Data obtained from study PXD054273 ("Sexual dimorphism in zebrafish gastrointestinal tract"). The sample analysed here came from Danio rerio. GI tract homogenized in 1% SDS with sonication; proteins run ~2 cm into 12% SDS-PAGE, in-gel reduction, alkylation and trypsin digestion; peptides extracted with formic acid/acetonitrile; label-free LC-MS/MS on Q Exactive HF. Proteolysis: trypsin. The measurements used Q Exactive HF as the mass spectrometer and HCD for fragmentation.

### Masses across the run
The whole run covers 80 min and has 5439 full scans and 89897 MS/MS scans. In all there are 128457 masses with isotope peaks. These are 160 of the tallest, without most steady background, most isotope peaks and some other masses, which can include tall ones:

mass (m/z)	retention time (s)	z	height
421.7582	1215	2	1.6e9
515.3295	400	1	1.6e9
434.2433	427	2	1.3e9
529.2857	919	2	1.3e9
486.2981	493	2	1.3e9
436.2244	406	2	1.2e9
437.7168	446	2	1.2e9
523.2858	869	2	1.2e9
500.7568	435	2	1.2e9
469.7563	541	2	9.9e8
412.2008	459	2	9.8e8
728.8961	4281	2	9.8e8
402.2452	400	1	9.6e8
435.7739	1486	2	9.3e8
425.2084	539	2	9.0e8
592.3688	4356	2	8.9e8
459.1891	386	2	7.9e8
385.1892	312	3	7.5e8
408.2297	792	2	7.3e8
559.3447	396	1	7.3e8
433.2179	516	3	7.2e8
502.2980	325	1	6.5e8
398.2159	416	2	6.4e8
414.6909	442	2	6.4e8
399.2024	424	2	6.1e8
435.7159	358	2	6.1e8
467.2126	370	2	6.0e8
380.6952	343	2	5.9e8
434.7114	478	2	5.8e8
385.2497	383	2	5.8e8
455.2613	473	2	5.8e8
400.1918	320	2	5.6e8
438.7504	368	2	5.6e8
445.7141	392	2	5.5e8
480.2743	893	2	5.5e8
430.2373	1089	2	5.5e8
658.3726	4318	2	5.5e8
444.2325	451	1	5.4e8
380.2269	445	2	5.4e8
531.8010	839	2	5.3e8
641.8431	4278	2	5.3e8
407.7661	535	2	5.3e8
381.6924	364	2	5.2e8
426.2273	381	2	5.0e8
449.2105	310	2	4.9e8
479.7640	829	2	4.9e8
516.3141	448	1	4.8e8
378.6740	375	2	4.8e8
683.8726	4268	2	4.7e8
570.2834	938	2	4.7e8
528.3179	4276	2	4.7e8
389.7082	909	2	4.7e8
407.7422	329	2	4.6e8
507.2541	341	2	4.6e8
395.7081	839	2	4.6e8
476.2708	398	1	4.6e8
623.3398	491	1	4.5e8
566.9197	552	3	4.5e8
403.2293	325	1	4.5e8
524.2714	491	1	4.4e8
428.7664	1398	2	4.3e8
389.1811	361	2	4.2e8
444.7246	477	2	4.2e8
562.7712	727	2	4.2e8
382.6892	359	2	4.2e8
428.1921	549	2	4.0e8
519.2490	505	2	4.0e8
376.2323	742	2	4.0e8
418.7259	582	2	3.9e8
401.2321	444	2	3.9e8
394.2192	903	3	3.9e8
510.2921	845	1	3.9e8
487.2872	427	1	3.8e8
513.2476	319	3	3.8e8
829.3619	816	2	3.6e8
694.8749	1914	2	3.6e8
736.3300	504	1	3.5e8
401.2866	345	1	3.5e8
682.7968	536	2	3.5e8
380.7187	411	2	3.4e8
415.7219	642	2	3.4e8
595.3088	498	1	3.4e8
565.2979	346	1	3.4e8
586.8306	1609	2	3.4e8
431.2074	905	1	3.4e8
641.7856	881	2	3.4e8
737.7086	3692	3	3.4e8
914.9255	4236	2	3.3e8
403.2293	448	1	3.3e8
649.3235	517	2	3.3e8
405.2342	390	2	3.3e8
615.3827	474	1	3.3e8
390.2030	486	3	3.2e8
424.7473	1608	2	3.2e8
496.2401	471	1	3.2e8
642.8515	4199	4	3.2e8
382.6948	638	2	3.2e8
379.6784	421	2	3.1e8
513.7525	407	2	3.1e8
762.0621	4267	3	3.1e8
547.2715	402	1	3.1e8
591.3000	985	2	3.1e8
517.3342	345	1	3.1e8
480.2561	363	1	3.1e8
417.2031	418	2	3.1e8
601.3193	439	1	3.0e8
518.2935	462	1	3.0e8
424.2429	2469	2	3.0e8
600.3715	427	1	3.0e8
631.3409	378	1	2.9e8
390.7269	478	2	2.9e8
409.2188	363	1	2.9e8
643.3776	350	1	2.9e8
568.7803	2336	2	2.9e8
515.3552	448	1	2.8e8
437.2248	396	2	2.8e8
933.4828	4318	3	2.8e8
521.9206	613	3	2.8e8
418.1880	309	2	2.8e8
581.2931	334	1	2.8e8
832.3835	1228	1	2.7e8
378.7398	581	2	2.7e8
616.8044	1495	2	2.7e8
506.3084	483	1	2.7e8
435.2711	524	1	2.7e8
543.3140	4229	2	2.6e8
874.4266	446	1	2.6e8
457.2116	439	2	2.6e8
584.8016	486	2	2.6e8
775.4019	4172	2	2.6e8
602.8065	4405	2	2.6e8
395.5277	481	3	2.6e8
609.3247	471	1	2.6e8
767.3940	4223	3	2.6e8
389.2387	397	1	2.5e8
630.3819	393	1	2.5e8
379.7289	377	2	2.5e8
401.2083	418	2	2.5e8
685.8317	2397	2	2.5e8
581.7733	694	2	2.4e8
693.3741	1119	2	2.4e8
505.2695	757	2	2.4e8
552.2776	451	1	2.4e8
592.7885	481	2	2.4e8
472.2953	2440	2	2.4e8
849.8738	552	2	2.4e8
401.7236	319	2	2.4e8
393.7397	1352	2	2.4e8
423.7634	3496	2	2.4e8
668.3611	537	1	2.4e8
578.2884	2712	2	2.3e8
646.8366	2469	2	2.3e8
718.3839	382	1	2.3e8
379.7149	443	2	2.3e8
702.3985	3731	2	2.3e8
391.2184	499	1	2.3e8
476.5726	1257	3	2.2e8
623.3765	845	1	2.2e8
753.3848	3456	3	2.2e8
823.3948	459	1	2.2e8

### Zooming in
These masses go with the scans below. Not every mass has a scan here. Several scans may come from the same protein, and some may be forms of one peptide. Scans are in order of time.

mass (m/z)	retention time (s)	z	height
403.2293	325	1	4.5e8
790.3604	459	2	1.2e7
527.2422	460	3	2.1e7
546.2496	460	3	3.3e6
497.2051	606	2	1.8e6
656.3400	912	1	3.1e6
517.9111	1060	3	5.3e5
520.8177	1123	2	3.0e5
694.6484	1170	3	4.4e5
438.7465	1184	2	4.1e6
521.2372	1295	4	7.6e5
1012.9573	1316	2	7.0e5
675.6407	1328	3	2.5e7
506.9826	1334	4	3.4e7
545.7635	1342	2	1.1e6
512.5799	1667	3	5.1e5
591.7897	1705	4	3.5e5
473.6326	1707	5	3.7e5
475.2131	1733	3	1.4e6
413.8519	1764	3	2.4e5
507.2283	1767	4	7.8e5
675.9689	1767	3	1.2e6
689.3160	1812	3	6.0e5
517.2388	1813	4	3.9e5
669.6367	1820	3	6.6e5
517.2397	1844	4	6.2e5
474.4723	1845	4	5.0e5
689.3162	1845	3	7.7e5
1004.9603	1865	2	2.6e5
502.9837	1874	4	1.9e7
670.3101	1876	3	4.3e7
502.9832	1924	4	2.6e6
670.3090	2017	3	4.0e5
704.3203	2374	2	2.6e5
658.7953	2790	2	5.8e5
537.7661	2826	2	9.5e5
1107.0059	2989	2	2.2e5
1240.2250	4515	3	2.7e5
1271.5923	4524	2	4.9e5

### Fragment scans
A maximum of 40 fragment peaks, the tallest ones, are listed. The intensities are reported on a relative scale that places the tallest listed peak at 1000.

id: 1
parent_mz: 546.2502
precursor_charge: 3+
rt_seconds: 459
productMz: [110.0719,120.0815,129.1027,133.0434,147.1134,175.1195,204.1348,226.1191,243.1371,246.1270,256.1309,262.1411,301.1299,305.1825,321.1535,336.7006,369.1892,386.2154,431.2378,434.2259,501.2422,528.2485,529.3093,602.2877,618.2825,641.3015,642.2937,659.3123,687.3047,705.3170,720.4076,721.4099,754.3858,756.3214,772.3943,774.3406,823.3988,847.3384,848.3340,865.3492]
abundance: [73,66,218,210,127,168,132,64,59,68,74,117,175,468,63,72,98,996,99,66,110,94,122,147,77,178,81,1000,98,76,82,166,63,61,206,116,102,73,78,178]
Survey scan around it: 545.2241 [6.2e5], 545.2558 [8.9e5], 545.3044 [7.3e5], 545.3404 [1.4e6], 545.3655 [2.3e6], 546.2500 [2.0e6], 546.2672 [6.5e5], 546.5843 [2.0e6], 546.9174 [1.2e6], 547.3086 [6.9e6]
Fragment ions: 133.0434 immonium C(cam), 175.1195 y1+, 256.1309 b2-NH3+, 301.1299 b6-NH3++, 321.1535 y6-H2O++, 369.1892 b3-H2O+, 386.2154 y3+, 501.2422 y4+, 602.2877 y5+, 618.2825 b6+, 641.3015 y6-H2O+, 659.3123 y6+, 687.3047 b7-H2O+, 705.3170 b7+, 754.3858 y7-H2O+, 772.3943 y7+, 847.3384 b8-H2O+, 865.3492 b8+
Possible sequences:
- SK[+57.0215]NSGSSC[+57.0215]IGTDPNR | 0.35
- [+57.0215]-SKNSGSSC[+57.0215]IGTDPNR | 0.35
The fragments leave the site open.
From: Carboxypeptidase B (cpb1, F1QJN9), if the peptide is right

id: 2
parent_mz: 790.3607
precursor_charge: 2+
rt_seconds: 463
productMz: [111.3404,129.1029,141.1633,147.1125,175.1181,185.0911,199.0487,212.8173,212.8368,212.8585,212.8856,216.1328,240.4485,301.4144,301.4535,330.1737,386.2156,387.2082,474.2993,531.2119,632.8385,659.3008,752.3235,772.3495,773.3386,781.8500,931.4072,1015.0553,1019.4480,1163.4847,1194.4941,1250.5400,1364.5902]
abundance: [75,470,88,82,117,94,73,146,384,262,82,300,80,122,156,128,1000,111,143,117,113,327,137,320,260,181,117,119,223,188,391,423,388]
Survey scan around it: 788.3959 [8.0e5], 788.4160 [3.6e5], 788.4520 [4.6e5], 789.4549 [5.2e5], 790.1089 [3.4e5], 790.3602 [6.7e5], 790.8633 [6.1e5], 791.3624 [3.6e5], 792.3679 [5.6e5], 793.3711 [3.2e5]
Fragment ions: 175.1181 y1+, 216.1328 b2+, 330.1737 b3+, 386.2156 y3+, 659.3008 y6+, 781.8500 precursor-NH3++, 1019.4480 y9+, 1163.4847 y11+, 1194.4941 b12+, 1250.5400 y12+, 1364.5902 y13+
Possible sequences:
- SKNSGSSC[+57.0215]IGTDPNR | 0.90
From: Carboxypeptidase B (cpb1, F1QJN9)

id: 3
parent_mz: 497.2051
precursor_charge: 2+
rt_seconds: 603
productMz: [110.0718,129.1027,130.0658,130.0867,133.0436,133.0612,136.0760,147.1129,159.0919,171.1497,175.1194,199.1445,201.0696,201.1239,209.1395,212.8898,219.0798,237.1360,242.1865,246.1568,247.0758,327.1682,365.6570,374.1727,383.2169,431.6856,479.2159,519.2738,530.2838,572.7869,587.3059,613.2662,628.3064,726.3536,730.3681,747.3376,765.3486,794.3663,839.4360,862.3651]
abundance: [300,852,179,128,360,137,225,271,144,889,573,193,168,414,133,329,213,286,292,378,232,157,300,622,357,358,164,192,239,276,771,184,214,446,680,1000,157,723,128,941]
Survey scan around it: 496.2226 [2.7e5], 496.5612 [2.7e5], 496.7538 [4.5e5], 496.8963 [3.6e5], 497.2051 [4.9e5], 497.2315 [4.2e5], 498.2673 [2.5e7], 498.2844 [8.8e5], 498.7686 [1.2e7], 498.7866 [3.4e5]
Fragment ions: 110.0718 immonium H, 133.0436 immonium C(cam), 175.1194 y1+, 219.0798 a2+, 246.1568 y2+, 247.0758 b2+, 365.6570 y6-NH3++, 374.1727 y6++, 383.2169 y3+, 431.6856 y7++, 530.2838 y4+, 587.3059 y5+, 747.3376 y6+, 862.3651 y7+
Possible sequences:
- MDC[+57.0215]GFHAR | 0.99
From: Carboxypeptidase B (cpb1, F1QJN9)

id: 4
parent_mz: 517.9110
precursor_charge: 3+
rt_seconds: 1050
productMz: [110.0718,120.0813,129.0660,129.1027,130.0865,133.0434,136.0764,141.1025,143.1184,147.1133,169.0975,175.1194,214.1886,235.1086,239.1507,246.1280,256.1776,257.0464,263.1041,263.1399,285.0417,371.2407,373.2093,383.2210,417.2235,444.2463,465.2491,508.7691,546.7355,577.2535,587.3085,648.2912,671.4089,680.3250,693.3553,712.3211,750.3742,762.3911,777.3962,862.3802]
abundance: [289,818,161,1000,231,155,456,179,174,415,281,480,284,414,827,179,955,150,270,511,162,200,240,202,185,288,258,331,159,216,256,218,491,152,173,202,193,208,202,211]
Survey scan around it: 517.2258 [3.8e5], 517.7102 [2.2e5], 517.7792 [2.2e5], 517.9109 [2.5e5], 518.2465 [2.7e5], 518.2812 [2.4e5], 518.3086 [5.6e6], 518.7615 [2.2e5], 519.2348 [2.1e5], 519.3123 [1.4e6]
Fragment ions: 110.0718 immonium H, 120.0813 immonium F, 133.0434 immonium C(cam), 175.1194 y1+, 383.2210 y3+, 587.3085 y5+, 712.3211 y12++
Possible sequences:
- KPAVFM[+15.9949]DC[+57.0215]GFHAR | 0.45
From: Carboxypeptidase B (cpb1, F1QJN9), if the peptide is right

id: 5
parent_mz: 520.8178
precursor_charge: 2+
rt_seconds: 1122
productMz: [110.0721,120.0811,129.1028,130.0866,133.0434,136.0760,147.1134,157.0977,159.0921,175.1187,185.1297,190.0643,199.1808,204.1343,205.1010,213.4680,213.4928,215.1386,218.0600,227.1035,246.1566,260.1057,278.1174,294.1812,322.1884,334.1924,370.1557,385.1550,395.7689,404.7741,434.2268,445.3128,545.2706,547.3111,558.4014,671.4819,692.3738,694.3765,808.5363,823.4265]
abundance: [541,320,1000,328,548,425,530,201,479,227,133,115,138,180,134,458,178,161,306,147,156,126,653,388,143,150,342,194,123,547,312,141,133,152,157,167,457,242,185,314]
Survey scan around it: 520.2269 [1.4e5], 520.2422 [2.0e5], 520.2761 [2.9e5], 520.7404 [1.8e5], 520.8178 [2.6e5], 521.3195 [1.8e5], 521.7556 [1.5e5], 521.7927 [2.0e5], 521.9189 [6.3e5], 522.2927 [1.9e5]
Fragment ions: 110.0721 immonium H, 129.1028 y1-H2O+, 130.0866 y1-NH3+, 147.1134 y1+, 204.1343 y2+, 205.1010 a2+, 370.1557 b3+, 404.7741 y7++, 445.3128 y4+, 558.4014 y5+, 671.4819 y6+, 808.5363 y7+
Possible sequences:
- TMHLLKIGK | 0.99
From: Carboxypeptidase B (cpb1, F1QJN9)

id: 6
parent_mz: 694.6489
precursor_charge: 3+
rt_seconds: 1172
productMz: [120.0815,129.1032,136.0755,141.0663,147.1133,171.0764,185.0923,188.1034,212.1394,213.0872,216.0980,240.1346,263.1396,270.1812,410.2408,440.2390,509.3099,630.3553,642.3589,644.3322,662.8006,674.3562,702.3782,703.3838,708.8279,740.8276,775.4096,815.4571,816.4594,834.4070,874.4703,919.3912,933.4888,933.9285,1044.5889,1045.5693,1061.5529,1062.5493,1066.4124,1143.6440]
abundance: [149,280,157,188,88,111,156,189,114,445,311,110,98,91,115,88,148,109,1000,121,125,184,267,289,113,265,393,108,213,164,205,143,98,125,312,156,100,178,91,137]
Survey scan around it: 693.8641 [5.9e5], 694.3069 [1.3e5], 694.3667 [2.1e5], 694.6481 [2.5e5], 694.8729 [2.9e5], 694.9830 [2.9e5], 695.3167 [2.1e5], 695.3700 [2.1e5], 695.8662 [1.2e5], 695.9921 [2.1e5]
Fragment ions: 120.0815 immonium F, 188.1034 a2+, 216.0980 b2+, 440.2390 y3+, 644.3322 y5+, 708.8279 y12-CH4SO++, 740.8276 y12++, 919.3912 y7+, 933.9285 y16++, 1066.4124 y8+
Possible sequences:
- NTGSNKPAVFM[+15.9949]DC[+57.0215]GFH[+57.0215]AR | 0.35
From: Carboxypeptidase B (cpb1, F1QJN9), if the peptide is right

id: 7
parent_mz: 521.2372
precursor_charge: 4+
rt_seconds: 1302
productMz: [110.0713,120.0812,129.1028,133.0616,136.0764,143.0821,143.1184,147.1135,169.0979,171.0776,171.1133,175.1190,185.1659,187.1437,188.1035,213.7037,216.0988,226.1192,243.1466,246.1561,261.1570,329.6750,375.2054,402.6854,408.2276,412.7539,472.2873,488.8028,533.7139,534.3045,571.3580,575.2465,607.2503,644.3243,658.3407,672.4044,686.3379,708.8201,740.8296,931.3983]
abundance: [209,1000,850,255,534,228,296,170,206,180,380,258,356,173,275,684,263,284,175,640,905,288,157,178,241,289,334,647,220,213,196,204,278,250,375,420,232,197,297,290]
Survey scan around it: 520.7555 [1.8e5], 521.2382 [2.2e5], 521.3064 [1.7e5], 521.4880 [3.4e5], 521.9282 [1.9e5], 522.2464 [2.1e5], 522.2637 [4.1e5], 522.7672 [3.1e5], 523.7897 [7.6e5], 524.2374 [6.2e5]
Fragment ions: 110.0713 immonium H, 120.0812 immonium F, 175.1190 y1+, 188.1035 a2+, 216.0988 b2+, 246.1561 y2+, 402.6854 y6++, 533.7139 y8++, 575.2465 y9-CH4SO++, 607.2503 y9++, 644.3243 y5+, 740.8296 y12++
Possible sequences:
- NTGSNKPAVFM[+15.9949]DC[+57.0215]GFH[+57.0215]AR | 0.40
From: Carboxypeptidase B (cpb1, F1QJN9), if the peptide is right

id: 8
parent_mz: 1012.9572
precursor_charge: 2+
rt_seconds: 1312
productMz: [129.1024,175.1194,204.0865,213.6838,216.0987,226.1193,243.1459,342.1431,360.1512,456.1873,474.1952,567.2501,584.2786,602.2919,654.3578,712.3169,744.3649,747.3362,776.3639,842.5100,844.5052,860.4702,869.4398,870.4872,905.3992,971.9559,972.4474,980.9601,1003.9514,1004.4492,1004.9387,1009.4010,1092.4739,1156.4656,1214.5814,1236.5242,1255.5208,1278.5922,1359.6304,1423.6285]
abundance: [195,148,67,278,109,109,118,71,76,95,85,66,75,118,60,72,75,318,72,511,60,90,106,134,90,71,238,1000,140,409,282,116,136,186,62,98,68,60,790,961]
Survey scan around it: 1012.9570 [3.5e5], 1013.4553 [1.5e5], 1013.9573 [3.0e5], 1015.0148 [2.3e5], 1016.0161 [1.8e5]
Compared with scan 3, the neutral mass is about 1031.50 Da heavier. Shared peaks include scan 3's y1+ and y6+. Moved by the same mass: scan 3's b2+ to 1278.5922 (b12+ here).
Fragment ions: 175.1194 y1+, 216.0987 b2+, 243.1459 internal NK, 342.1431 b4-H2O+, 360.1512 b4+, 456.1873 b5-H2O+, 474.1952 b5+, 584.2786 b6-H2O+, 602.2919 b6+, 712.3169 y12++, 744.3649 y13-CH4SO++, 747.3362 y6+, 776.3639 y13++, 869.4398 b9+, 980.9601 precursor-CH4SO++, 1003.9514 precursor-H2O++, 1004.4492 precursor-NH3++, 1009.4010 y8+, 1092.4739 y9-CH4SO+, 1156.4656 y9+, 1214.5814 b12-CH4SO+, 1255.5208 y10+, 1278.5922 b12+, 1359.6304 y12-CH4SO+, 1423.6285 y12+
Possible sequences:
- NTGSNKPAVFM[+15.9949]DC[+57.0215]GFHAR | 0.99
From: Carboxypeptidase B (cpb1, F1QJN9)

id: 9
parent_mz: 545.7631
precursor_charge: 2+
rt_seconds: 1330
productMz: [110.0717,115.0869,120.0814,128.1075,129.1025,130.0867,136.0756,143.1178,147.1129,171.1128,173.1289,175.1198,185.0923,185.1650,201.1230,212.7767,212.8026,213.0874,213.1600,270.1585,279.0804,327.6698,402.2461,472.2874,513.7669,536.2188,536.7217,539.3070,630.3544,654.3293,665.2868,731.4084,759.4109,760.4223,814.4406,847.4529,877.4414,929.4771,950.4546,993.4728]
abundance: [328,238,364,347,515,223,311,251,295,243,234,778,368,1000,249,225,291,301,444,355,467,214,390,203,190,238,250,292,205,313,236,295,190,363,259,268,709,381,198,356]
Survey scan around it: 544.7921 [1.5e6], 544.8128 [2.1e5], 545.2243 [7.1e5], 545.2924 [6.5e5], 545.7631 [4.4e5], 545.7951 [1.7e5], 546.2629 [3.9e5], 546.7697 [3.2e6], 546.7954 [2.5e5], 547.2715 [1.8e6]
Fragment ions: 175.1198 y1+, 185.0923 a2+, 213.0874 b2+, 513.7669 precursor-CH4SO++, 630.3544 y5+, 731.4084 y6+, 814.4406 y7-CH4SO+, 929.4771 y8-CH4SO+, 993.4728 y8+
Possible sequences:
- PDM[+15.9949]TNLLDR | 0.99
From: Carboxypeptidase B (cpb1, F1QJN9)

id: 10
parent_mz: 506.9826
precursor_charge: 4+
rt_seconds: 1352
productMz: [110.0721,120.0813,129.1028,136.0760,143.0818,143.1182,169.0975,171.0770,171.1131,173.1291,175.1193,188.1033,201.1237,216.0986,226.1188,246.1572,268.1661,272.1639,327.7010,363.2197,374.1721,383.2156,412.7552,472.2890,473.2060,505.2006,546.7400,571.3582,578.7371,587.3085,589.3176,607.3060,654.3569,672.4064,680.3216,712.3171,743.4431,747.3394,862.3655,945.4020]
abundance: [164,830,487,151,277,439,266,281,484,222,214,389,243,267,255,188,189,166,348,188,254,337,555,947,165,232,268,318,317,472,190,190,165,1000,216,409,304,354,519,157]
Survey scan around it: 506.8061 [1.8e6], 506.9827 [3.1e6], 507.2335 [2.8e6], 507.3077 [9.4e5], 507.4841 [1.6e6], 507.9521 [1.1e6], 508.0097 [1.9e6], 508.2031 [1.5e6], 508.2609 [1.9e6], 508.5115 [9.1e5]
The same neutral mass as scan 8, at another charge. Recurring here: that scan's b2+, y1+, y6+ and y12++.
Fragment ions: 110.0721 immonium H, 120.0813 immonium F, 175.1193 y1+, 188.1033 a2+, 216.0986 b2+, 246.1572 y2+, 268.1661 internal PAV, 374.1721 y6++, 383.2156 y3+, 473.2060 y8-CH4SO++, 505.2006 y8++, 546.7400 y9-CH4SO++, 578.7371 y9++, 587.3085 y5+, 680.3216 y12-CH4SO++, 712.3171 y12++, 747.3394 y6+, 862.3655 y7+, 945.4020 y8-CH4SO+
Possible sequences:
- NTGSNKPAVFM[+15.9949]DC[+57.0215]GFHAR | 0.99
From: Carboxypeptidase B (cpb1, F1QJN9)

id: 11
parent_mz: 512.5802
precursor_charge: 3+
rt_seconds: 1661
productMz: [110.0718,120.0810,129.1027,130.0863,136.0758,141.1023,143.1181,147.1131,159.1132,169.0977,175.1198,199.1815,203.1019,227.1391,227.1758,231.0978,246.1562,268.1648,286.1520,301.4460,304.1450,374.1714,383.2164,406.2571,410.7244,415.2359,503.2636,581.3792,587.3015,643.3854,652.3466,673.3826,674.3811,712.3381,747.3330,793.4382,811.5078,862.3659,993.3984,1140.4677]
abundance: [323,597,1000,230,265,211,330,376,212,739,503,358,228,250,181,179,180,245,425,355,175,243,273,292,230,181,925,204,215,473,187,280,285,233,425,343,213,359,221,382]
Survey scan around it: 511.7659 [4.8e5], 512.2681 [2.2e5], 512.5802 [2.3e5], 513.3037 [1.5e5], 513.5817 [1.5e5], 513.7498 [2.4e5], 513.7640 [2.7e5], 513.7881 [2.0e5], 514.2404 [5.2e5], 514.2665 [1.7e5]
Compared with scan 3, this peptide measures about 542.32 Da heavier. Shared peaks include scan 3's y1+, y2+, y3+, y5+, y6+, y6++ and y7+.
Fragment ions: 110.0718 immonium H, 120.0810 immonium F, 175.1198 y1+, 246.1562 y2+, 268.1648 internal PAV, 374.1714 y6++, 383.2164 y3+, 415.2359 internal PAVF, 587.3015 y5+, 674.3811 b6+, 747.3330 y6+, 862.3659 y7+, 993.3984 y8+, 1140.4677 y9+
Possible sequences:
- KPAVFMDC[+57.0215]GFHAR | 0.99
From: Carboxypeptidase B (cpb1, F1QJN9)

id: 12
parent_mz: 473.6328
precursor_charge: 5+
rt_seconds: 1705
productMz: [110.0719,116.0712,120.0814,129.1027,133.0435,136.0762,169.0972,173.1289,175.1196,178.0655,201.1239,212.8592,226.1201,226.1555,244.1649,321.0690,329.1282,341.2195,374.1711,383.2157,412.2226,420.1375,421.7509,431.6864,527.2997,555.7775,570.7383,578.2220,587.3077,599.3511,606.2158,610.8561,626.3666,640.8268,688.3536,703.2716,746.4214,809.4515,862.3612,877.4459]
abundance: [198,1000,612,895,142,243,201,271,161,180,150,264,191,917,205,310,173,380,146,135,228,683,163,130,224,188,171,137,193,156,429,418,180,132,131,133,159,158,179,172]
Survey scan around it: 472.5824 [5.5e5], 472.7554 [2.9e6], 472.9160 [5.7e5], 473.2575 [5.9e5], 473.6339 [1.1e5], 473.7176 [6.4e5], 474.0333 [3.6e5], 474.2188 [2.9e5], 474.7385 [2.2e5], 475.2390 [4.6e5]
Fragment ions: 110.0719 immonium H, 120.0814 immonium F, 133.0435 immonium C(cam), 175.1196 y1+, 374.1711 y6++, 383.2157 y3+, 431.6864 y7++, 570.7383 y9++, 587.3077 y5+, 862.3612 y7+
Possible sequences:
- [+57.0215]-IGKNTGSNKPAVFMDC[+57.0215]GFHAR | 0.15
- IGKNTGSNK[+57.0215]PAVFMDC[+57.0215]GFHAR | 0.10
- IGK[+57.0215]NTGSNKPAVFMDC[+57.0215]GFHAR | 0.10
The fragments leave the site open.
From: Carboxypeptidase B (cpb1, F1QJN9), if the peptide is right

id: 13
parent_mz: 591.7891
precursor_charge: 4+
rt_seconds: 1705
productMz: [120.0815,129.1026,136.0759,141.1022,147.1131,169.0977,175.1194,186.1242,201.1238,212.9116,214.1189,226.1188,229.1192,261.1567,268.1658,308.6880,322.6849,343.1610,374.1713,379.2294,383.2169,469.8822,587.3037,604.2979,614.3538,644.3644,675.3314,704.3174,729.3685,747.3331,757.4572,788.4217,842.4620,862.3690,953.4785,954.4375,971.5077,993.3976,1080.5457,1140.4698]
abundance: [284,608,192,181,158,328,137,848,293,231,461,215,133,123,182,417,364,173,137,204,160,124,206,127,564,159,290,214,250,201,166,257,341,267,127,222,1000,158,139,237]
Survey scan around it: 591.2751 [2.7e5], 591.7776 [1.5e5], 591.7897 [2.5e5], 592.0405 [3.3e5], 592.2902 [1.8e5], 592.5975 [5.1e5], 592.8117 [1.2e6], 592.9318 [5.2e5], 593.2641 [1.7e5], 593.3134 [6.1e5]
Fragment ions: 120.0815 immonium F, 141.1022 b3-H2O++, 175.1194 y1+, 268.1658 internal PAV, 374.1713 y6++, 383.2169 y3+, 469.8822 y12+++, 587.3037 y5+, 704.3174 y12++, 747.3331 y6+, 862.3690 y7+, 993.3976 y8+, 1140.4698 y9+
Possible sequences:
- IGKNTGSNK[+57.0215]PAVFMDC[+57.0215]GFHAR | 0.15
- IGK[+57.0215]NTGSNKPAVFMDC[+57.0215]GFHAR | 0.15
- [+57.0215]-IGKNTGSNKPAVFMDC[+57.0215]GFHAR | 0.10
The fragments leave the site open.
From: Carboxypeptidase B (cpb1, F1QJN9), if the peptide is right

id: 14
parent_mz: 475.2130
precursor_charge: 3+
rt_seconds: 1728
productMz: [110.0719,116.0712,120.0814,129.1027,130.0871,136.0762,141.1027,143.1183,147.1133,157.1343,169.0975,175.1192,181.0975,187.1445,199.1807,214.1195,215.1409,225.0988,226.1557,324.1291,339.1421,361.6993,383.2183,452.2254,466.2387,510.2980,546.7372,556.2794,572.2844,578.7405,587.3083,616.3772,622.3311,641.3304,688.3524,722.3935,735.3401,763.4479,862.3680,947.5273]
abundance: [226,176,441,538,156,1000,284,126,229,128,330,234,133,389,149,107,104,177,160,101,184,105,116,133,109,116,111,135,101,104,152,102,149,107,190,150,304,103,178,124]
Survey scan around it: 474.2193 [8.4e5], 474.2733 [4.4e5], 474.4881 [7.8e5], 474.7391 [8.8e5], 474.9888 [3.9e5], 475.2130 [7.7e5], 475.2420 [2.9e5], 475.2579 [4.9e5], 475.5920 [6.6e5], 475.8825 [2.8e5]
Against scan 10, this peptide measures about 601.28 Da lighter. The peaks in common include scan 10's y1+, y3+, y5+, y7+ and y9++.
Fragment ions: 110.0719 immonium H, 120.0814 immonium F, 141.1027 a2+, 169.0975 b2+, 175.1192 y1+, 383.2183 y3+, 546.7372 y9-CH4SO++, 578.7405 y9++, 587.3083 y5+, 862.3680 y7+
Possible sequences:
- PAVFM[+15.9949]DC[+57.0215]GFHAR | 0.99
From: Carboxypeptidase B (cpb1, F1QJN9)

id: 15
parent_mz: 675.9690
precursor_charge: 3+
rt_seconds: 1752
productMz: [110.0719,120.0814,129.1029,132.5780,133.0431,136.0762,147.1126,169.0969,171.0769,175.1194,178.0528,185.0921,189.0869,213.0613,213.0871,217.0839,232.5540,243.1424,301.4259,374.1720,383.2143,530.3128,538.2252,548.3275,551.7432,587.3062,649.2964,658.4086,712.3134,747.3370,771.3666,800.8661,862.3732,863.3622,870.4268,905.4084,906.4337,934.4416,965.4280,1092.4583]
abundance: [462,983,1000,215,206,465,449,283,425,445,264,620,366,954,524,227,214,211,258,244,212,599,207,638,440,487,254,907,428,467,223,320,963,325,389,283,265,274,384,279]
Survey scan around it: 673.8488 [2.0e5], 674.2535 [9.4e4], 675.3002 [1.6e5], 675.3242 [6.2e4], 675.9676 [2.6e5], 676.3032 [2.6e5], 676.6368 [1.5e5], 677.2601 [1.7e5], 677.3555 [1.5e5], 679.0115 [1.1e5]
Compared with scan 10, this peptide measures about 0.98 Da heavier. Shared peaks include scan 10's y1+, y3+, y5+, y6+, y6++, y7+ and y12++. Shifted by that mass: scan 10's b2+ to 217.0839.
Fragment ions: 110.0719 immonium H, 120.0814 immonium F, 133.0431 immonium C(cam), 175.1194 y1+, 189.0869 a2+, 217.0839 b2+, 374.1720 y6++, 383.2143 y3+, 587.3062 y5+, 712.3134 y12++, 747.3370 y6+, 771.3666 b8+, 862.3732 y7+, 870.4268 b9+, 905.4084 y16++
Possible sequences:
- N[+0.9840]TGSNKPAVFM[+15.9949]DC[+57.0215]GFHAR | 0.98
From: Carboxypeptidase B (cpb1, F1QJN9)

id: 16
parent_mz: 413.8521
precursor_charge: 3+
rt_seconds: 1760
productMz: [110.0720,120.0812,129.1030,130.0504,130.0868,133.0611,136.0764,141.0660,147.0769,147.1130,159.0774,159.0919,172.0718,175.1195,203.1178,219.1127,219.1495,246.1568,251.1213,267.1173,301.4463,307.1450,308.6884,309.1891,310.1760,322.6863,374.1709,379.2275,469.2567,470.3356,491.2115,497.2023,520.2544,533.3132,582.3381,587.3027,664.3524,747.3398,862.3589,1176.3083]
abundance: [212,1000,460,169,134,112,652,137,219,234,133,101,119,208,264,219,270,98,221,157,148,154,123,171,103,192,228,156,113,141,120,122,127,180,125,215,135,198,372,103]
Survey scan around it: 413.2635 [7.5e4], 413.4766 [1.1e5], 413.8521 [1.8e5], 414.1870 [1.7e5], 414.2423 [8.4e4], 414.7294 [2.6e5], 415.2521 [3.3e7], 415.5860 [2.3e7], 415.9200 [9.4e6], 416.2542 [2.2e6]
Relative to scan 3, this peptide measures about 246.14 Da heavier. Shared peaks include that scan's y1+, y2+, y5+, y6+, y6++ and y7+.
Fragment ions: 110.0720 immonium H, 120.0812 immonium F, 175.1195 y1+, 219.1495 a2+, 246.1568 y2+, 374.1709 y6++, 497.2023 y8++, 587.3027 y5+, 747.3398 y6+, 862.3589 y7+
Possible sequences:
- VFMDC[+57.0215]GFHAR | 0.99
From: Carboxypeptidase B (cpb1, F1QJN9)

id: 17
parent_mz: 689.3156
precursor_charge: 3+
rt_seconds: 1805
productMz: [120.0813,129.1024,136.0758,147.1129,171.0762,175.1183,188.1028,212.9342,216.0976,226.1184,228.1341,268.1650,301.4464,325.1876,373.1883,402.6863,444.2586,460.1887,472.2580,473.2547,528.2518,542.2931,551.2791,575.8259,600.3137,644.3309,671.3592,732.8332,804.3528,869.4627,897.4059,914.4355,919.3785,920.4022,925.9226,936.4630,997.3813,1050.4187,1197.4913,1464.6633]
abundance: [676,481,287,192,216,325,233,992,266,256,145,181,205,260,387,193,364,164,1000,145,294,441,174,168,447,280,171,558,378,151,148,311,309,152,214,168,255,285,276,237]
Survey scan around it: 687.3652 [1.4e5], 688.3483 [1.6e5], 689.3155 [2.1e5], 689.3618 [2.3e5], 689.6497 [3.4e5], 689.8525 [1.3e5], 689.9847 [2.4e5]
Against scan 10, this peptide measures about 41.02 Da heavier. Recurring here: that scan's b2+ and y1+. Shifted by that mass, divided by the ion's charge: that scan's y12++ to 732.8332.
Fragment ions: 120.0813 immonium F, 175.1183 y1+, 188.1028 a2+, 216.0976 b2+, 268.1650 internal PAV, 402.6863 y6++, 460.1887 y7++, 644.3309 y5+, 732.8332 y12++, 804.3528 y6+, 869.4627 b9+, 897.4059 y15++, 919.3785 y7+, 925.9226 y16++, 1050.4187 y8+, 1197.4913 y9+, 1464.6633 y12+
Possible sequences:
- NTGSNKPAVFMDC[+57.0215]GFH[+57.0215]AR | 0.70
From: Carboxypeptidase B (cpb1, F1QJN9), if the peptide is right

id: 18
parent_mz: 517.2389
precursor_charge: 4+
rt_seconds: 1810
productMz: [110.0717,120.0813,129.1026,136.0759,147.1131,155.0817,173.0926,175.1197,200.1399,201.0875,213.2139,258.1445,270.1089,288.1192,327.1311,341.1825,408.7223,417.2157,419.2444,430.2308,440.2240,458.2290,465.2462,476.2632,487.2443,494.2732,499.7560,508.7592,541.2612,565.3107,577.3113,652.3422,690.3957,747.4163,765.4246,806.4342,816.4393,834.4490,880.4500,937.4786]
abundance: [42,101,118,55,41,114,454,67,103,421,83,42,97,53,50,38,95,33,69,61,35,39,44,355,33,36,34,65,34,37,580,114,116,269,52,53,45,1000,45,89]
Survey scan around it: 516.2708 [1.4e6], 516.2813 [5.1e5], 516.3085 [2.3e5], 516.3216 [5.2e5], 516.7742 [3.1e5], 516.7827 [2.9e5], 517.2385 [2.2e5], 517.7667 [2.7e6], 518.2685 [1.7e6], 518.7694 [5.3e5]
Fragment ions: -
Possible sequences: unassigned

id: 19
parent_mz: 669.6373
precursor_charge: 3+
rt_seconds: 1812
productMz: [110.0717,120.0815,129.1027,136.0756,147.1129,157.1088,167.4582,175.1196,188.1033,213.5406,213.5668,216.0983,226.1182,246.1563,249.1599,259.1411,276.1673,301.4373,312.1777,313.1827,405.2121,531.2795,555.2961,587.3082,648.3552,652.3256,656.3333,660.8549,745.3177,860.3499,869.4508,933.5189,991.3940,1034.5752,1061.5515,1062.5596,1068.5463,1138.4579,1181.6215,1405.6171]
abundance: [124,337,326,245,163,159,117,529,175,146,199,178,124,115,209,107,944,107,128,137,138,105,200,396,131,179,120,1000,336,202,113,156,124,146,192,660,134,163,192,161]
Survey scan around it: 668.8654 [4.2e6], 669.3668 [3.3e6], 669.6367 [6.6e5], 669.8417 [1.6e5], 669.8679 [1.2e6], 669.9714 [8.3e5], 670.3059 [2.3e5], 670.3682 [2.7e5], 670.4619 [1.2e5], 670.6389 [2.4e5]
Fragment ions: 110.0717 immonium H, 120.0815 immonium F, 157.1088 y1-H2O+, 175.1196 y1+, 188.1033 a2+, 216.0983 b2+, 246.1563 y2+, 587.3082 y5+, 869.4508 b9+, 991.3940 y8+, 1138.4579 y9+, 1405.6171 y12+
Possible sequences:
- NTGSNKPAVFM[+15.9949]D[-18.0106]C[+57.0215]GFHAR | 0.35
From: Carboxypeptidase B (cpb1, F1QJN9), if the peptide is right

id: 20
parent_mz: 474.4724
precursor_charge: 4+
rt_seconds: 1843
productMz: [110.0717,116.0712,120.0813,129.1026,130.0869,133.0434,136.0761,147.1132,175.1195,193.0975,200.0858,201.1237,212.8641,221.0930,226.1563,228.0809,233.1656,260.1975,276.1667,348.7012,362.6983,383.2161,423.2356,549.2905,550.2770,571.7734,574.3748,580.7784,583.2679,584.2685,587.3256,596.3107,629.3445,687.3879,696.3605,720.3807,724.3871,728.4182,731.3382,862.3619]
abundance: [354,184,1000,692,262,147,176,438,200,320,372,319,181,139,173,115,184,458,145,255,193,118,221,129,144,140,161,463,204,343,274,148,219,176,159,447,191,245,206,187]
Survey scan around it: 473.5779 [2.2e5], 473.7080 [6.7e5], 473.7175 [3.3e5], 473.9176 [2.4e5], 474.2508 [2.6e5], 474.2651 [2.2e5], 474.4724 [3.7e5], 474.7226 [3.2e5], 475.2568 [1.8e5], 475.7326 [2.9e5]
Fragment ions: -
Possible sequences: unidentified

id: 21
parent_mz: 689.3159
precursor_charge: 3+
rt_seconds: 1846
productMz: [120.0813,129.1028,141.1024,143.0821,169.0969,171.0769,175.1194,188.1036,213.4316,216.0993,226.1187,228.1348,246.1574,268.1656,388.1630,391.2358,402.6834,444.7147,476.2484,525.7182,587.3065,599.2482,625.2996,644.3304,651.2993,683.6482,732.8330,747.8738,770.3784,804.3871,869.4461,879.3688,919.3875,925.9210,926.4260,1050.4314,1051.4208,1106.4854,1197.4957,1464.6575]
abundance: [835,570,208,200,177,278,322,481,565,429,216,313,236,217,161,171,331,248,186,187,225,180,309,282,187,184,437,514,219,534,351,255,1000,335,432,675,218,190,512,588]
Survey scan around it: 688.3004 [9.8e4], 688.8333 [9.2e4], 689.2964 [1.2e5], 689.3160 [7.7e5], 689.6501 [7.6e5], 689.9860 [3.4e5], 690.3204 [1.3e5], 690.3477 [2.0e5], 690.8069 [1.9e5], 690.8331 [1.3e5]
Compared with scan 10, this peptide measures about 41.02 Da heavier. Recurring here: that scan's b2+, y1+ and y2+. Moved by the same mass, divided by the ion's charge: that scan's y8++ to 525.7182, y9++ to 599.2482, y12++ to 732.8330.
Fragment ions: 120.0813 immonium F, 141.1024 internal PA-CO, 169.0969 internal PA, 175.1194 y1+, 188.1036 a2+, 216.0993 b2+, 246.1574 y2+, 268.1656 internal PAV, 402.6834 y6++, 525.7182 y8++, 587.3065 y4+, 599.2482 y9++, 644.3304 y5+, 651.2993 y17+++, 683.6482 precursor-NH3+++, 732.8330 y12++, 770.3784 b8+, 869.4461 b9+, 919.3875 y7+, 925.9210 y16++, 926.4260 y16++ M+1, 1050.4314 y8+, 1197.4957 y9+, 1464.6575 y12+
Possible sequences:
- NTGSNKPAVFMDC[+57.0215]GFH[+57.0215]AR | 0.70
From: Carboxypeptidase B (cpb1, F1QJN9), if the peptide is right

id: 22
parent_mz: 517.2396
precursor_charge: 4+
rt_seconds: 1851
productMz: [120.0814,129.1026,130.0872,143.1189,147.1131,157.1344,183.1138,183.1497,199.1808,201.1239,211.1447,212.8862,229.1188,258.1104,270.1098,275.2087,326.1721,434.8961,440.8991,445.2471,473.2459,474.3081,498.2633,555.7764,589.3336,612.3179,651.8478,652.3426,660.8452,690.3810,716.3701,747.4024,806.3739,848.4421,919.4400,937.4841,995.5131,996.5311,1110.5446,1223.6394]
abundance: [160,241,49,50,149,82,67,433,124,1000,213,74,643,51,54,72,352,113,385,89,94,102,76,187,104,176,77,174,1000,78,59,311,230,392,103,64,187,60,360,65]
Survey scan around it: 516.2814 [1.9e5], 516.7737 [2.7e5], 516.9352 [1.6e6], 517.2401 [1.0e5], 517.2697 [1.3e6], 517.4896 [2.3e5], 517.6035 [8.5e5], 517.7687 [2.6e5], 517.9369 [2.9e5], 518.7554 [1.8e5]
Fragment ions: -
Possible sequences: not identified

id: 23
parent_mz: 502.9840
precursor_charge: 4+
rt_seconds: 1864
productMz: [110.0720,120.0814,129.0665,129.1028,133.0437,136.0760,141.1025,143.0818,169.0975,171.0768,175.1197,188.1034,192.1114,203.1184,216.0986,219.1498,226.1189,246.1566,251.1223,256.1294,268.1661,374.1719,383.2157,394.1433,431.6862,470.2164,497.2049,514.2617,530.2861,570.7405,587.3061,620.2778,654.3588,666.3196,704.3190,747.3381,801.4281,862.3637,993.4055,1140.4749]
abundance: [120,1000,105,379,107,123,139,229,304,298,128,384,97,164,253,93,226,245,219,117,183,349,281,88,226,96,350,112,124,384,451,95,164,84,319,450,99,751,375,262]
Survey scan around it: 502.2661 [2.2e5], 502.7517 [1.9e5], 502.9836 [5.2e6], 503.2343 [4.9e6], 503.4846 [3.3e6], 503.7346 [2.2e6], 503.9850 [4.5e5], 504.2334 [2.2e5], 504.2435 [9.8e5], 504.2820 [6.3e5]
Relative to scan 8, the neutral mass is about 15.99 Da lighter. Recurring here: scan 8's b2+, y1+ and y6+. Shifted by that mass, divided by the ion's charge: that scan's y8+ to 993.4055, y9+ to 1140.4749, y12++ to 704.3190.
Fragment ions: 110.0720 immonium H, 120.0814 immonium F, 133.0437 immonium C(cam), 141.1025 internal PA-CO, 169.0975 internal PA, 175.1197 y1+, 188.1034 a2+, 192.1114 y3++, 216.0986 b2+, 246.1566 y2+, 268.1661 internal PAV, 374.1719 y6++, 383.2157 y3+, 394.1433 internal FMD, 431.6862 y7++, 497.2049 y8++, 530.2861 y4+, 570.7405 y9++, 587.3061 y5+, 620.2778 y10++, 704.3190 y12++, 747.3381 y6+, 862.3637 y7+, 993.4055 y8+, 1140.4749 y9+
Possible sequences:
- NTGSNKPAVFMDC[+57.0215]GFHAR | 0.99
From: Carboxypeptidase B (cpb1, F1QJN9)

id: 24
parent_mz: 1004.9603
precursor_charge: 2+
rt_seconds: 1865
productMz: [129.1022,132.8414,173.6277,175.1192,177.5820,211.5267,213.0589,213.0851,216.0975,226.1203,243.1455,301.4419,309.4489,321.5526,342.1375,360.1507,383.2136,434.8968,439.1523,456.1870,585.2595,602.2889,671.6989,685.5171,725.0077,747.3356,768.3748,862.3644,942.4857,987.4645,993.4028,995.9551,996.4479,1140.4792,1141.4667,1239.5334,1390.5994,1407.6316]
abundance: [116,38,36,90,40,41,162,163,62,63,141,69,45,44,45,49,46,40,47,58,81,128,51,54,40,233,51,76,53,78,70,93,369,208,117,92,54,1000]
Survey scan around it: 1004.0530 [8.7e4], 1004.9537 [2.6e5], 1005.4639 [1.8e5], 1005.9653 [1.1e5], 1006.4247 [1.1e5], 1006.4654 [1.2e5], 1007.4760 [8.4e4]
The same neutral mass as scan 23, at another charge and at about the same time. Shared peaks include that scan's b2+, y1+, y3+, y6+, y7+, y8+ and y9+.
Fragment ions: 175.1192 y1+, 216.0975 b2+, 243.1455 internal NK, 342.1375 b4-H2O+, 360.1507 b4+, 383.2136 y3+, 456.1870 b5-H2O+, 585.2595 b6-NH3+, 602.2889 b6+, 747.3356 y6+, 768.3748 y13++, 862.3644 y7+, 993.4028 y8+, 995.9551 precursor-H2O++, 996.4479 precursor-NH3++, 1140.4792 y9+, 1239.5334 y10+, 1390.5994 y12-NH3+, 1407.6316 y12+
Possible sequences:
- NTGSNKPAVFMDC[+57.0215]GFHAR | 0.99
From: Carboxypeptidase B (cpb1, F1QJN9)

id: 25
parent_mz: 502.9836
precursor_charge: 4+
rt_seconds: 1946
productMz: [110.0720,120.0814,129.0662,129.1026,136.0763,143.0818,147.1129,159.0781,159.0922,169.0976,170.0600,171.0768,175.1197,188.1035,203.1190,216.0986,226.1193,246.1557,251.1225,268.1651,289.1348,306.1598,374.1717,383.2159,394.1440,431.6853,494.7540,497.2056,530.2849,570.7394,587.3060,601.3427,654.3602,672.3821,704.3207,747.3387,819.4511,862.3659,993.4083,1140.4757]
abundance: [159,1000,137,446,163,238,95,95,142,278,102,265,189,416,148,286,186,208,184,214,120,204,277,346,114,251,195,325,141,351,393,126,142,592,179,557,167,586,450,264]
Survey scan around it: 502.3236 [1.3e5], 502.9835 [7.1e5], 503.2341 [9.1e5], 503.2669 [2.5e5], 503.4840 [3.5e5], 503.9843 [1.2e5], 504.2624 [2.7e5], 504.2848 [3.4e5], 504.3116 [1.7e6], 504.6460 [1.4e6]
Same neutral mass as scan 24, at another charge. Shared peaks include that scan's b2+, y1+, y3+, y6+, y7+, y8+ and y9+.
Fragment ions: 110.0720 immonium H, 120.0814 immonium F, 159.0781 internal TG, 169.0976 internal PA, 175.1197 y1+, 188.1035 a2+, 216.0986 b2+, 246.1557 y2+, 268.1651 internal PAV, 374.1717 y6++, 383.2159 y3+, 394.1440 internal FMD, 431.6853 y7++, 497.2056 y8++, 530.2849 y4+, 570.7394 y9++, 587.3060 y5+, 704.3207 y12++, 747.3387 y6+, 862.3659 y7+, 993.4083 y8+, 1140.4757 y9+
Possible sequences:
- NTGSNKPAVFMDC[+57.0215]GFHAR | 0.99
From: Carboxypeptidase B (cpb1, F1QJN9)

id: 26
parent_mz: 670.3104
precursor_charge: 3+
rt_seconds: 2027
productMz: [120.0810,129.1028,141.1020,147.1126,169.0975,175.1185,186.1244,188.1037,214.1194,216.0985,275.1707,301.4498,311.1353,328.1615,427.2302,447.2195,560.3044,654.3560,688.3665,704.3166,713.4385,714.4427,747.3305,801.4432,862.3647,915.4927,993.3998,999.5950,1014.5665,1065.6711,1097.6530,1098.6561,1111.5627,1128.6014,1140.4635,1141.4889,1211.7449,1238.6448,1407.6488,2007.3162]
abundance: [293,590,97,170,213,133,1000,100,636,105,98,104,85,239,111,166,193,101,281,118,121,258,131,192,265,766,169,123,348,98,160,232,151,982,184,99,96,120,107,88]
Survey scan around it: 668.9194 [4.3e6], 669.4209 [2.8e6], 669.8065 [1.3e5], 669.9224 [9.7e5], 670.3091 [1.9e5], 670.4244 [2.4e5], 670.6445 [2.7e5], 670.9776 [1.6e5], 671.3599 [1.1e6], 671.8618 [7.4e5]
Same neutral mass as scan 23, in a different charge state, but 3 min later. The peaks in common include that scan's b2+, y1+, y6+, y7+, y8+, y9+ and y12++.
Fragment ions: 120.0810 immonium F, 175.1185 y1+, 188.1037 a2+, 216.0985 b2+, 704.3166 y12++, 747.3305 y6+, 862.3647 y7+, 993.3998 y8+, 1140.4635 y9+, 1407.6488 y12+
Possible sequences:
- NTGSNKPAVFMDC[+57.0215]GFHAR | 0.90
From: Carboxypeptidase B (cpb1, F1QJN9)

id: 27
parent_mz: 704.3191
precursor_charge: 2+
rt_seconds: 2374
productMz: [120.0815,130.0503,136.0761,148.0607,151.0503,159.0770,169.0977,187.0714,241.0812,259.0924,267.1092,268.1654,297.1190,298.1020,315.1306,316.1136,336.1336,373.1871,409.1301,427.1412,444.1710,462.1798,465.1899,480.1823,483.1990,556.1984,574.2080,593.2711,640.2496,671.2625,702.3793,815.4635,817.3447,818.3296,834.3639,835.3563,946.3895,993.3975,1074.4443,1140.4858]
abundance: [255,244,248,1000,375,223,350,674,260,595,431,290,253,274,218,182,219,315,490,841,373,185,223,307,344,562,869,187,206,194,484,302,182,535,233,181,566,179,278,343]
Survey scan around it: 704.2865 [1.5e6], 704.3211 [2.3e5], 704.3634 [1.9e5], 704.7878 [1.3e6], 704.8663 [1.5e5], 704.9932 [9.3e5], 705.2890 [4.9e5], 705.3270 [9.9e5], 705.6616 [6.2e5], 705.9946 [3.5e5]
Fragment ions: 120.0815 immonium F, 169.0977 b2+, 268.1654 b3+, 993.3975 y8+, 1140.4858 y9+
Possible sequences:
- PAVFMDC[+57.0215]GFHAR | 0.40
From: Carboxypeptidase B (cpb1, F1QJN9), if the peptide is right

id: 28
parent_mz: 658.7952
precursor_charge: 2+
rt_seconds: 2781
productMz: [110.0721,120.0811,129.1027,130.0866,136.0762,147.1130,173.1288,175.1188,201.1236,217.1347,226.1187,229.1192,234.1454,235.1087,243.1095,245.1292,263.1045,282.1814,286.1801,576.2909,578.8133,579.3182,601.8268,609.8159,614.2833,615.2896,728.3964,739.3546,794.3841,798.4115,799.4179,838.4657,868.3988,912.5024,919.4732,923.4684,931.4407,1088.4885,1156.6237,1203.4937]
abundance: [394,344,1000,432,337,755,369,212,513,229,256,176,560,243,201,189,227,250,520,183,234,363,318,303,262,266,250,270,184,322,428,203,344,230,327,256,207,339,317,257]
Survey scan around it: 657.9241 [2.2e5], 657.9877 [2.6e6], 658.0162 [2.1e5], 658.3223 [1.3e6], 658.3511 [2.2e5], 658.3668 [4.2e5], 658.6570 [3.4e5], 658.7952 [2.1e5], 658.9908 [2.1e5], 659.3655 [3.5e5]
Fragment ions: 136.0762 immonium Y, 175.1188 y1+, 201.1236 a2+, 229.1192 b2+, 576.2909 y4+, 739.3546 y5+, 868.3988 y6+, 1088.4885 y8+
Possible sequences:
- IDGYEYTWNR | 0.90
From: Carboxypeptidase B (cpb1, F1QJN9)

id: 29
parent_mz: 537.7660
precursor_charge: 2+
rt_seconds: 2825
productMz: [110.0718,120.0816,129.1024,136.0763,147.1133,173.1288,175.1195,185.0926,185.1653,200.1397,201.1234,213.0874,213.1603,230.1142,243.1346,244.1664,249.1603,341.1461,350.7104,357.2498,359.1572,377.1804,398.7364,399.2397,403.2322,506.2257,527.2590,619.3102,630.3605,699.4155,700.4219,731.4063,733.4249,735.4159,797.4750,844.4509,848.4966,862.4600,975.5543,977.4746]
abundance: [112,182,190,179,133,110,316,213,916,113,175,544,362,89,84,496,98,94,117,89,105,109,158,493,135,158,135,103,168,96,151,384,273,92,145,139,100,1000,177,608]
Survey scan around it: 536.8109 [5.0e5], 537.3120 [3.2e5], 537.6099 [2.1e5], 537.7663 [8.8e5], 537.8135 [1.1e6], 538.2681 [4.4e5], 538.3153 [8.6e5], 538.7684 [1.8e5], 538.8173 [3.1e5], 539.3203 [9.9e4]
Relative to scan 9, the neutral mass is about 15.99 Da lighter. The peaks in common include that scan's b2+, y1+, y5+ and y6+. Moved by the same mass: scan 9's y8+ to 977.4746.
Fragment ions: 175.1195 y1+, 185.0926 a2+, 213.0874 b2+, 403.2322 y3+, 630.3605 y5+, 731.4063 y6+, 977.4746 y8+
Possible sequences:
- PDMTNLLDR | 0.99
From: Carboxypeptidase B (cpb1, F1QJN9)

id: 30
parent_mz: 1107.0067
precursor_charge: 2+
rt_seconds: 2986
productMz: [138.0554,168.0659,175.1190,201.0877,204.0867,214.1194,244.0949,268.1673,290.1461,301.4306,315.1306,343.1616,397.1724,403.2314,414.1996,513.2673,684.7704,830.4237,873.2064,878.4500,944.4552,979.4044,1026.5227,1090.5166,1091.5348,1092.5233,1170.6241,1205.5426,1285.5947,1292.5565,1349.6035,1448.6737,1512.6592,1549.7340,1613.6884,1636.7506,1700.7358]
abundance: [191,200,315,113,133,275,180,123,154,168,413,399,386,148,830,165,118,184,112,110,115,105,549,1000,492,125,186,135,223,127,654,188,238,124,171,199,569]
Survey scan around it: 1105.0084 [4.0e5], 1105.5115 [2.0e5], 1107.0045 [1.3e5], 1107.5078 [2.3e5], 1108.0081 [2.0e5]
Fragment ions: 175.1190 y1+, 201.0877 internal EA, 214.1194 b2+, 244.0949 internal NE, 290.1461 y2+, 315.1306 internal NEA, 343.1616 b3+, 397.1724 b4-NH3+, 403.2314 y3+, 414.1996 b4+, 513.2673 b5+, 878.4500 y7+, 1026.5227 y9-CH4SO+, 1090.5166 y9+, 1205.5426 y10+, 1285.5947 y12-CH4SO+, 1349.6035 y12+, 1448.6737 y13-CH4SO+, 1512.6592 y13+, 1613.6884 y14+, 1636.7506 y15-CH4SO+, 1700.7358 y15+
Possible sequences:
- VNEAVSTYGSDPDM[+15.9949]TNLLDR | 0.98
From: Carboxypeptidase B (cpb1, F1QJN9)

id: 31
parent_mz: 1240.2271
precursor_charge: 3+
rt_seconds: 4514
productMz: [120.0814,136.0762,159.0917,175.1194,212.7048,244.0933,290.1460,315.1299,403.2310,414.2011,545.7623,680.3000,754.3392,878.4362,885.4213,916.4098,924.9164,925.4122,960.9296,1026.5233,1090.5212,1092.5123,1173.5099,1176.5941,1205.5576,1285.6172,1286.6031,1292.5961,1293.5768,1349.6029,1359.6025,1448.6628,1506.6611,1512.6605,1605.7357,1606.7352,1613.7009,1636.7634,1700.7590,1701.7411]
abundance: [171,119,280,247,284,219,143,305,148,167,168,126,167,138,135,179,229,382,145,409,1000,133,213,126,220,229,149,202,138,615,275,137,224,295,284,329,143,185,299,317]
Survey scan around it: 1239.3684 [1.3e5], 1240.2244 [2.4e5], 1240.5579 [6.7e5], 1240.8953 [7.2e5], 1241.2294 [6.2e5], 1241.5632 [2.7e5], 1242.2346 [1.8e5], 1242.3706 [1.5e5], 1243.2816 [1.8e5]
Compared with scan 30, this peptide measures about 1505.66 Da heavier. Shared peaks include that scan's y3+, y7+, y9+, y10+, y12+, y13+, y14+ and y15+.
Fragment ions: 120.0814 immonium F, 136.0762 immonium Y, 159.0917 immonium W, 175.1194 y1+, 244.0933 internal NE, 290.1460 y2+, 315.1299 internal NEA, 403.2310 y3+, 414.2011 internal VNEA, 545.7623 y9++, 680.3000 b10++, 878.4362 y7+, 885.4213 b7+, 916.4098 b14-NH3++, 924.9164 b14++, 925.4122 b14++ M+1, 1026.5233 y9-CH4SO+, 1090.5212 y9+, 1173.5099 b9+, 1205.5576 y10+, 1292.5961 y11+, 1349.6029 y12+, 1359.6025 b10+, 1448.6628 y13-CH4SO+, 1506.6611 b11+, 1512.6605 y13+, 1605.7357 b12+, 1606.7352 b12+ M+1, 1613.7009 y14+, 1700.7590 y15+, 1701.7411 b13-H2O+
Possible sequences:
- EWITHAFC[+57.0215]QWFVNEAVSTYGSDPDM[+15.9949]TNLLDR | 0.99
From: Carboxypeptidase B (cpb1, F1QJN9)

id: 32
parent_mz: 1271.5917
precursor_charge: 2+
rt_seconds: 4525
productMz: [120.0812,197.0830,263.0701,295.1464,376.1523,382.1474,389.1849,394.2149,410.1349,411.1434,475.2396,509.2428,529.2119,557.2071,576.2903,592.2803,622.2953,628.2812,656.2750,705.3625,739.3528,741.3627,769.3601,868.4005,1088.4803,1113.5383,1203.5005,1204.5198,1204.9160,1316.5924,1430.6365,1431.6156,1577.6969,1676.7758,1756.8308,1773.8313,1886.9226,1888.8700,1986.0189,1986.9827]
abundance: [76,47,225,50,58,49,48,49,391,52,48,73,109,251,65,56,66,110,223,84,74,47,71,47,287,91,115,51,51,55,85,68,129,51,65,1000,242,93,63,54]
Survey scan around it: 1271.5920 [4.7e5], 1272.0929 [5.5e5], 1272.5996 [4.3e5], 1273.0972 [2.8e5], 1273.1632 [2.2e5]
Against scan 28, this peptide measures about 1225.59 Da heavier. Shared peaks include scan 28's y4+, y5+, y6+ and y8+.
Fragment ions: 120.0812 immonium F, 263.0701 b2+, 295.1464 internal FF, 382.1474 a3+, 394.2149 internal FFV, 410.1349 b3+, 475.2396 y3+, 509.2428 internal DFFV, 529.2119 a4+, 557.2071 b4+, 576.2903 y4+, 592.2803 b5-CH4SO+, 628.2812 a5+, 656.2750 b5+, 705.3625 b6-CH4SO+, 739.3528 y5+, 741.3627 a6+, 769.3601 b6+, 868.4005 y6+, 1088.4803 y8+, 1203.5005 y9+, 1316.5924 y10+, 1430.6365 y11+, 1577.6969 y12+, 1676.7758 y13+, 1773.8313 y14+, 1886.9226 y15+
Possible sequences:
- M[+15.9949]DFFVLPVFNIDGYEYTWNR | 0.99
From: Carboxypeptidase B (cpb1, F1QJN9)

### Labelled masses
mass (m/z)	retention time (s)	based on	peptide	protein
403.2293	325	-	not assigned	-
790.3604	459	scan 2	SKNSGSSC[+57.0215]IGTDPNR	cpb1
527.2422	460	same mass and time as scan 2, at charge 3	SKNSGSSC[+57.0215]IGTDPNR	cpb1
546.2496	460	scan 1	SK[+57.0215]NSGSSC[+57.0215]IGTDPNR (only a guess)	cpb1, if the peptide is right
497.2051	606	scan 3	MDC[+57.0215]GFHAR	cpb1
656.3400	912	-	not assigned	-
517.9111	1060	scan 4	KPAVFM[+15.9949]DC[+57.0215]GFHAR (only a guess)	cpb1, if the peptide is right
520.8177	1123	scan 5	TMHLLKIGK	cpb1
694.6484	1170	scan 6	NTGSNKPAVFM[+15.9949]DC[+57.0215]GFH[+57.0215]AR (only a guess)	cpb1, if the peptide is right
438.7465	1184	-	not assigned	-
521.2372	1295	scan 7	NTGSNKPAVFM[+15.9949]DC[+57.0215]GFH[+57.0215]AR (only a guess)	cpb1, if the peptide is right
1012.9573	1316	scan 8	NTGSNKPAVFM[+15.9949]DC[+57.0215]GFHAR	cpb1
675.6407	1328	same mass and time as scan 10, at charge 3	NTGSNKPAVFM[+15.9949]DC[+57.0215]GFHAR	cpb1
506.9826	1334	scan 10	NTGSNKPAVFM[+15.9949]DC[+57.0215]GFHAR	cpb1
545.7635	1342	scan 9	PDM[+15.9949]TNLLDR	cpb1
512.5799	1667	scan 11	KPAVFMDC[+57.0215]GFHAR	cpb1
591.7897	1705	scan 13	IGKNTGSNK[+57.0215]PAVFMDC[+57.0215]GFHAR (only a guess)	cpb1, if the peptide is right
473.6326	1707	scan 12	[+57.0215]-IGKNTGSNKPAVFMDC[+57.0215]GFHAR (only a guess)	cpb1, if the peptide is right
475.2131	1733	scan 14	PAVFM[+15.9949]DC[+57.0215]GFHAR	cpb1
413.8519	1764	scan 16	VFMDC[+57.0215]GFHAR	cpb1
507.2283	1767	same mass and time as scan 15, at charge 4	N[+0.9840]TGSNKPAVFM[+15.9949]DC[+57.0215]GFHAR	cpb1
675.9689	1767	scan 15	N[+0.9840]TGSNKPAVFM[+15.9949]DC[+57.0215]GFHAR	cpb1
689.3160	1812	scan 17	NTGSNKPAVFMDC[+57.0215]GFH[+57.0215]AR (uncertain)	cpb1, if the peptide is right
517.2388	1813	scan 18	not assigned	-
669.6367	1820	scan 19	NTGSNKPAVFM[+15.9949]D[-18.0106]C[+57.0215]GFHAR (only a guess)	cpb1, if the peptide is right
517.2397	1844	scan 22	not assigned	-
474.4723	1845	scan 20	not assigned	-
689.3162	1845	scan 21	NTGSNKPAVFMDC[+57.0215]GFH[+57.0215]AR (uncertain)	cpb1, if the peptide is right
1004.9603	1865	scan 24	NTGSNKPAVFMDC[+57.0215]GFHAR	cpb1
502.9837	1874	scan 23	NTGSNKPAVFMDC[+57.0215]GFHAR	cpb1
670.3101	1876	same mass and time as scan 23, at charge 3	NTGSNKPAVFMDC[+57.0215]GFHAR	cpb1
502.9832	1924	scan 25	NTGSNKPAVFMDC[+57.0215]GFHAR	cpb1
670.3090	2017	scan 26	NTGSNKPAVFMDC[+57.0215]GFHAR	cpb1
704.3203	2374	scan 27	PAVFMDC[+57.0215]GFHAR (only a guess)	cpb1, if the peptide is right
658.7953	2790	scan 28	IDGYEYTWNR	cpb1
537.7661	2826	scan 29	PDMTNLLDR	cpb1
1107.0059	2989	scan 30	VNEAVSTYGSDPDM[+15.9949]TNLLDR	cpb1
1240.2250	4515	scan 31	EWITHAFC[+57.0215]QWFVNEAVSTYGSDPDM[+15.9949]TNLLDR	cpb1
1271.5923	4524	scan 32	M[+15.9949]DFFVLPVFNIDGYEYTWNR	cpb1

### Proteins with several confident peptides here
- Scans 2, 3, 5, 8, 9, 10, 11, 14, 15, 16, 23, 24, 25, 26, 28, 29, 30, 31 and 32: 12 peptides of Carboxypeptidase B (cpb1, F1QJN9). These scans cover residues 151-228 and 237-251 of its 416 residues. Scans 1, 4, 6, 7, 12, 13, 17, 19, 21 and 27 may belong here too.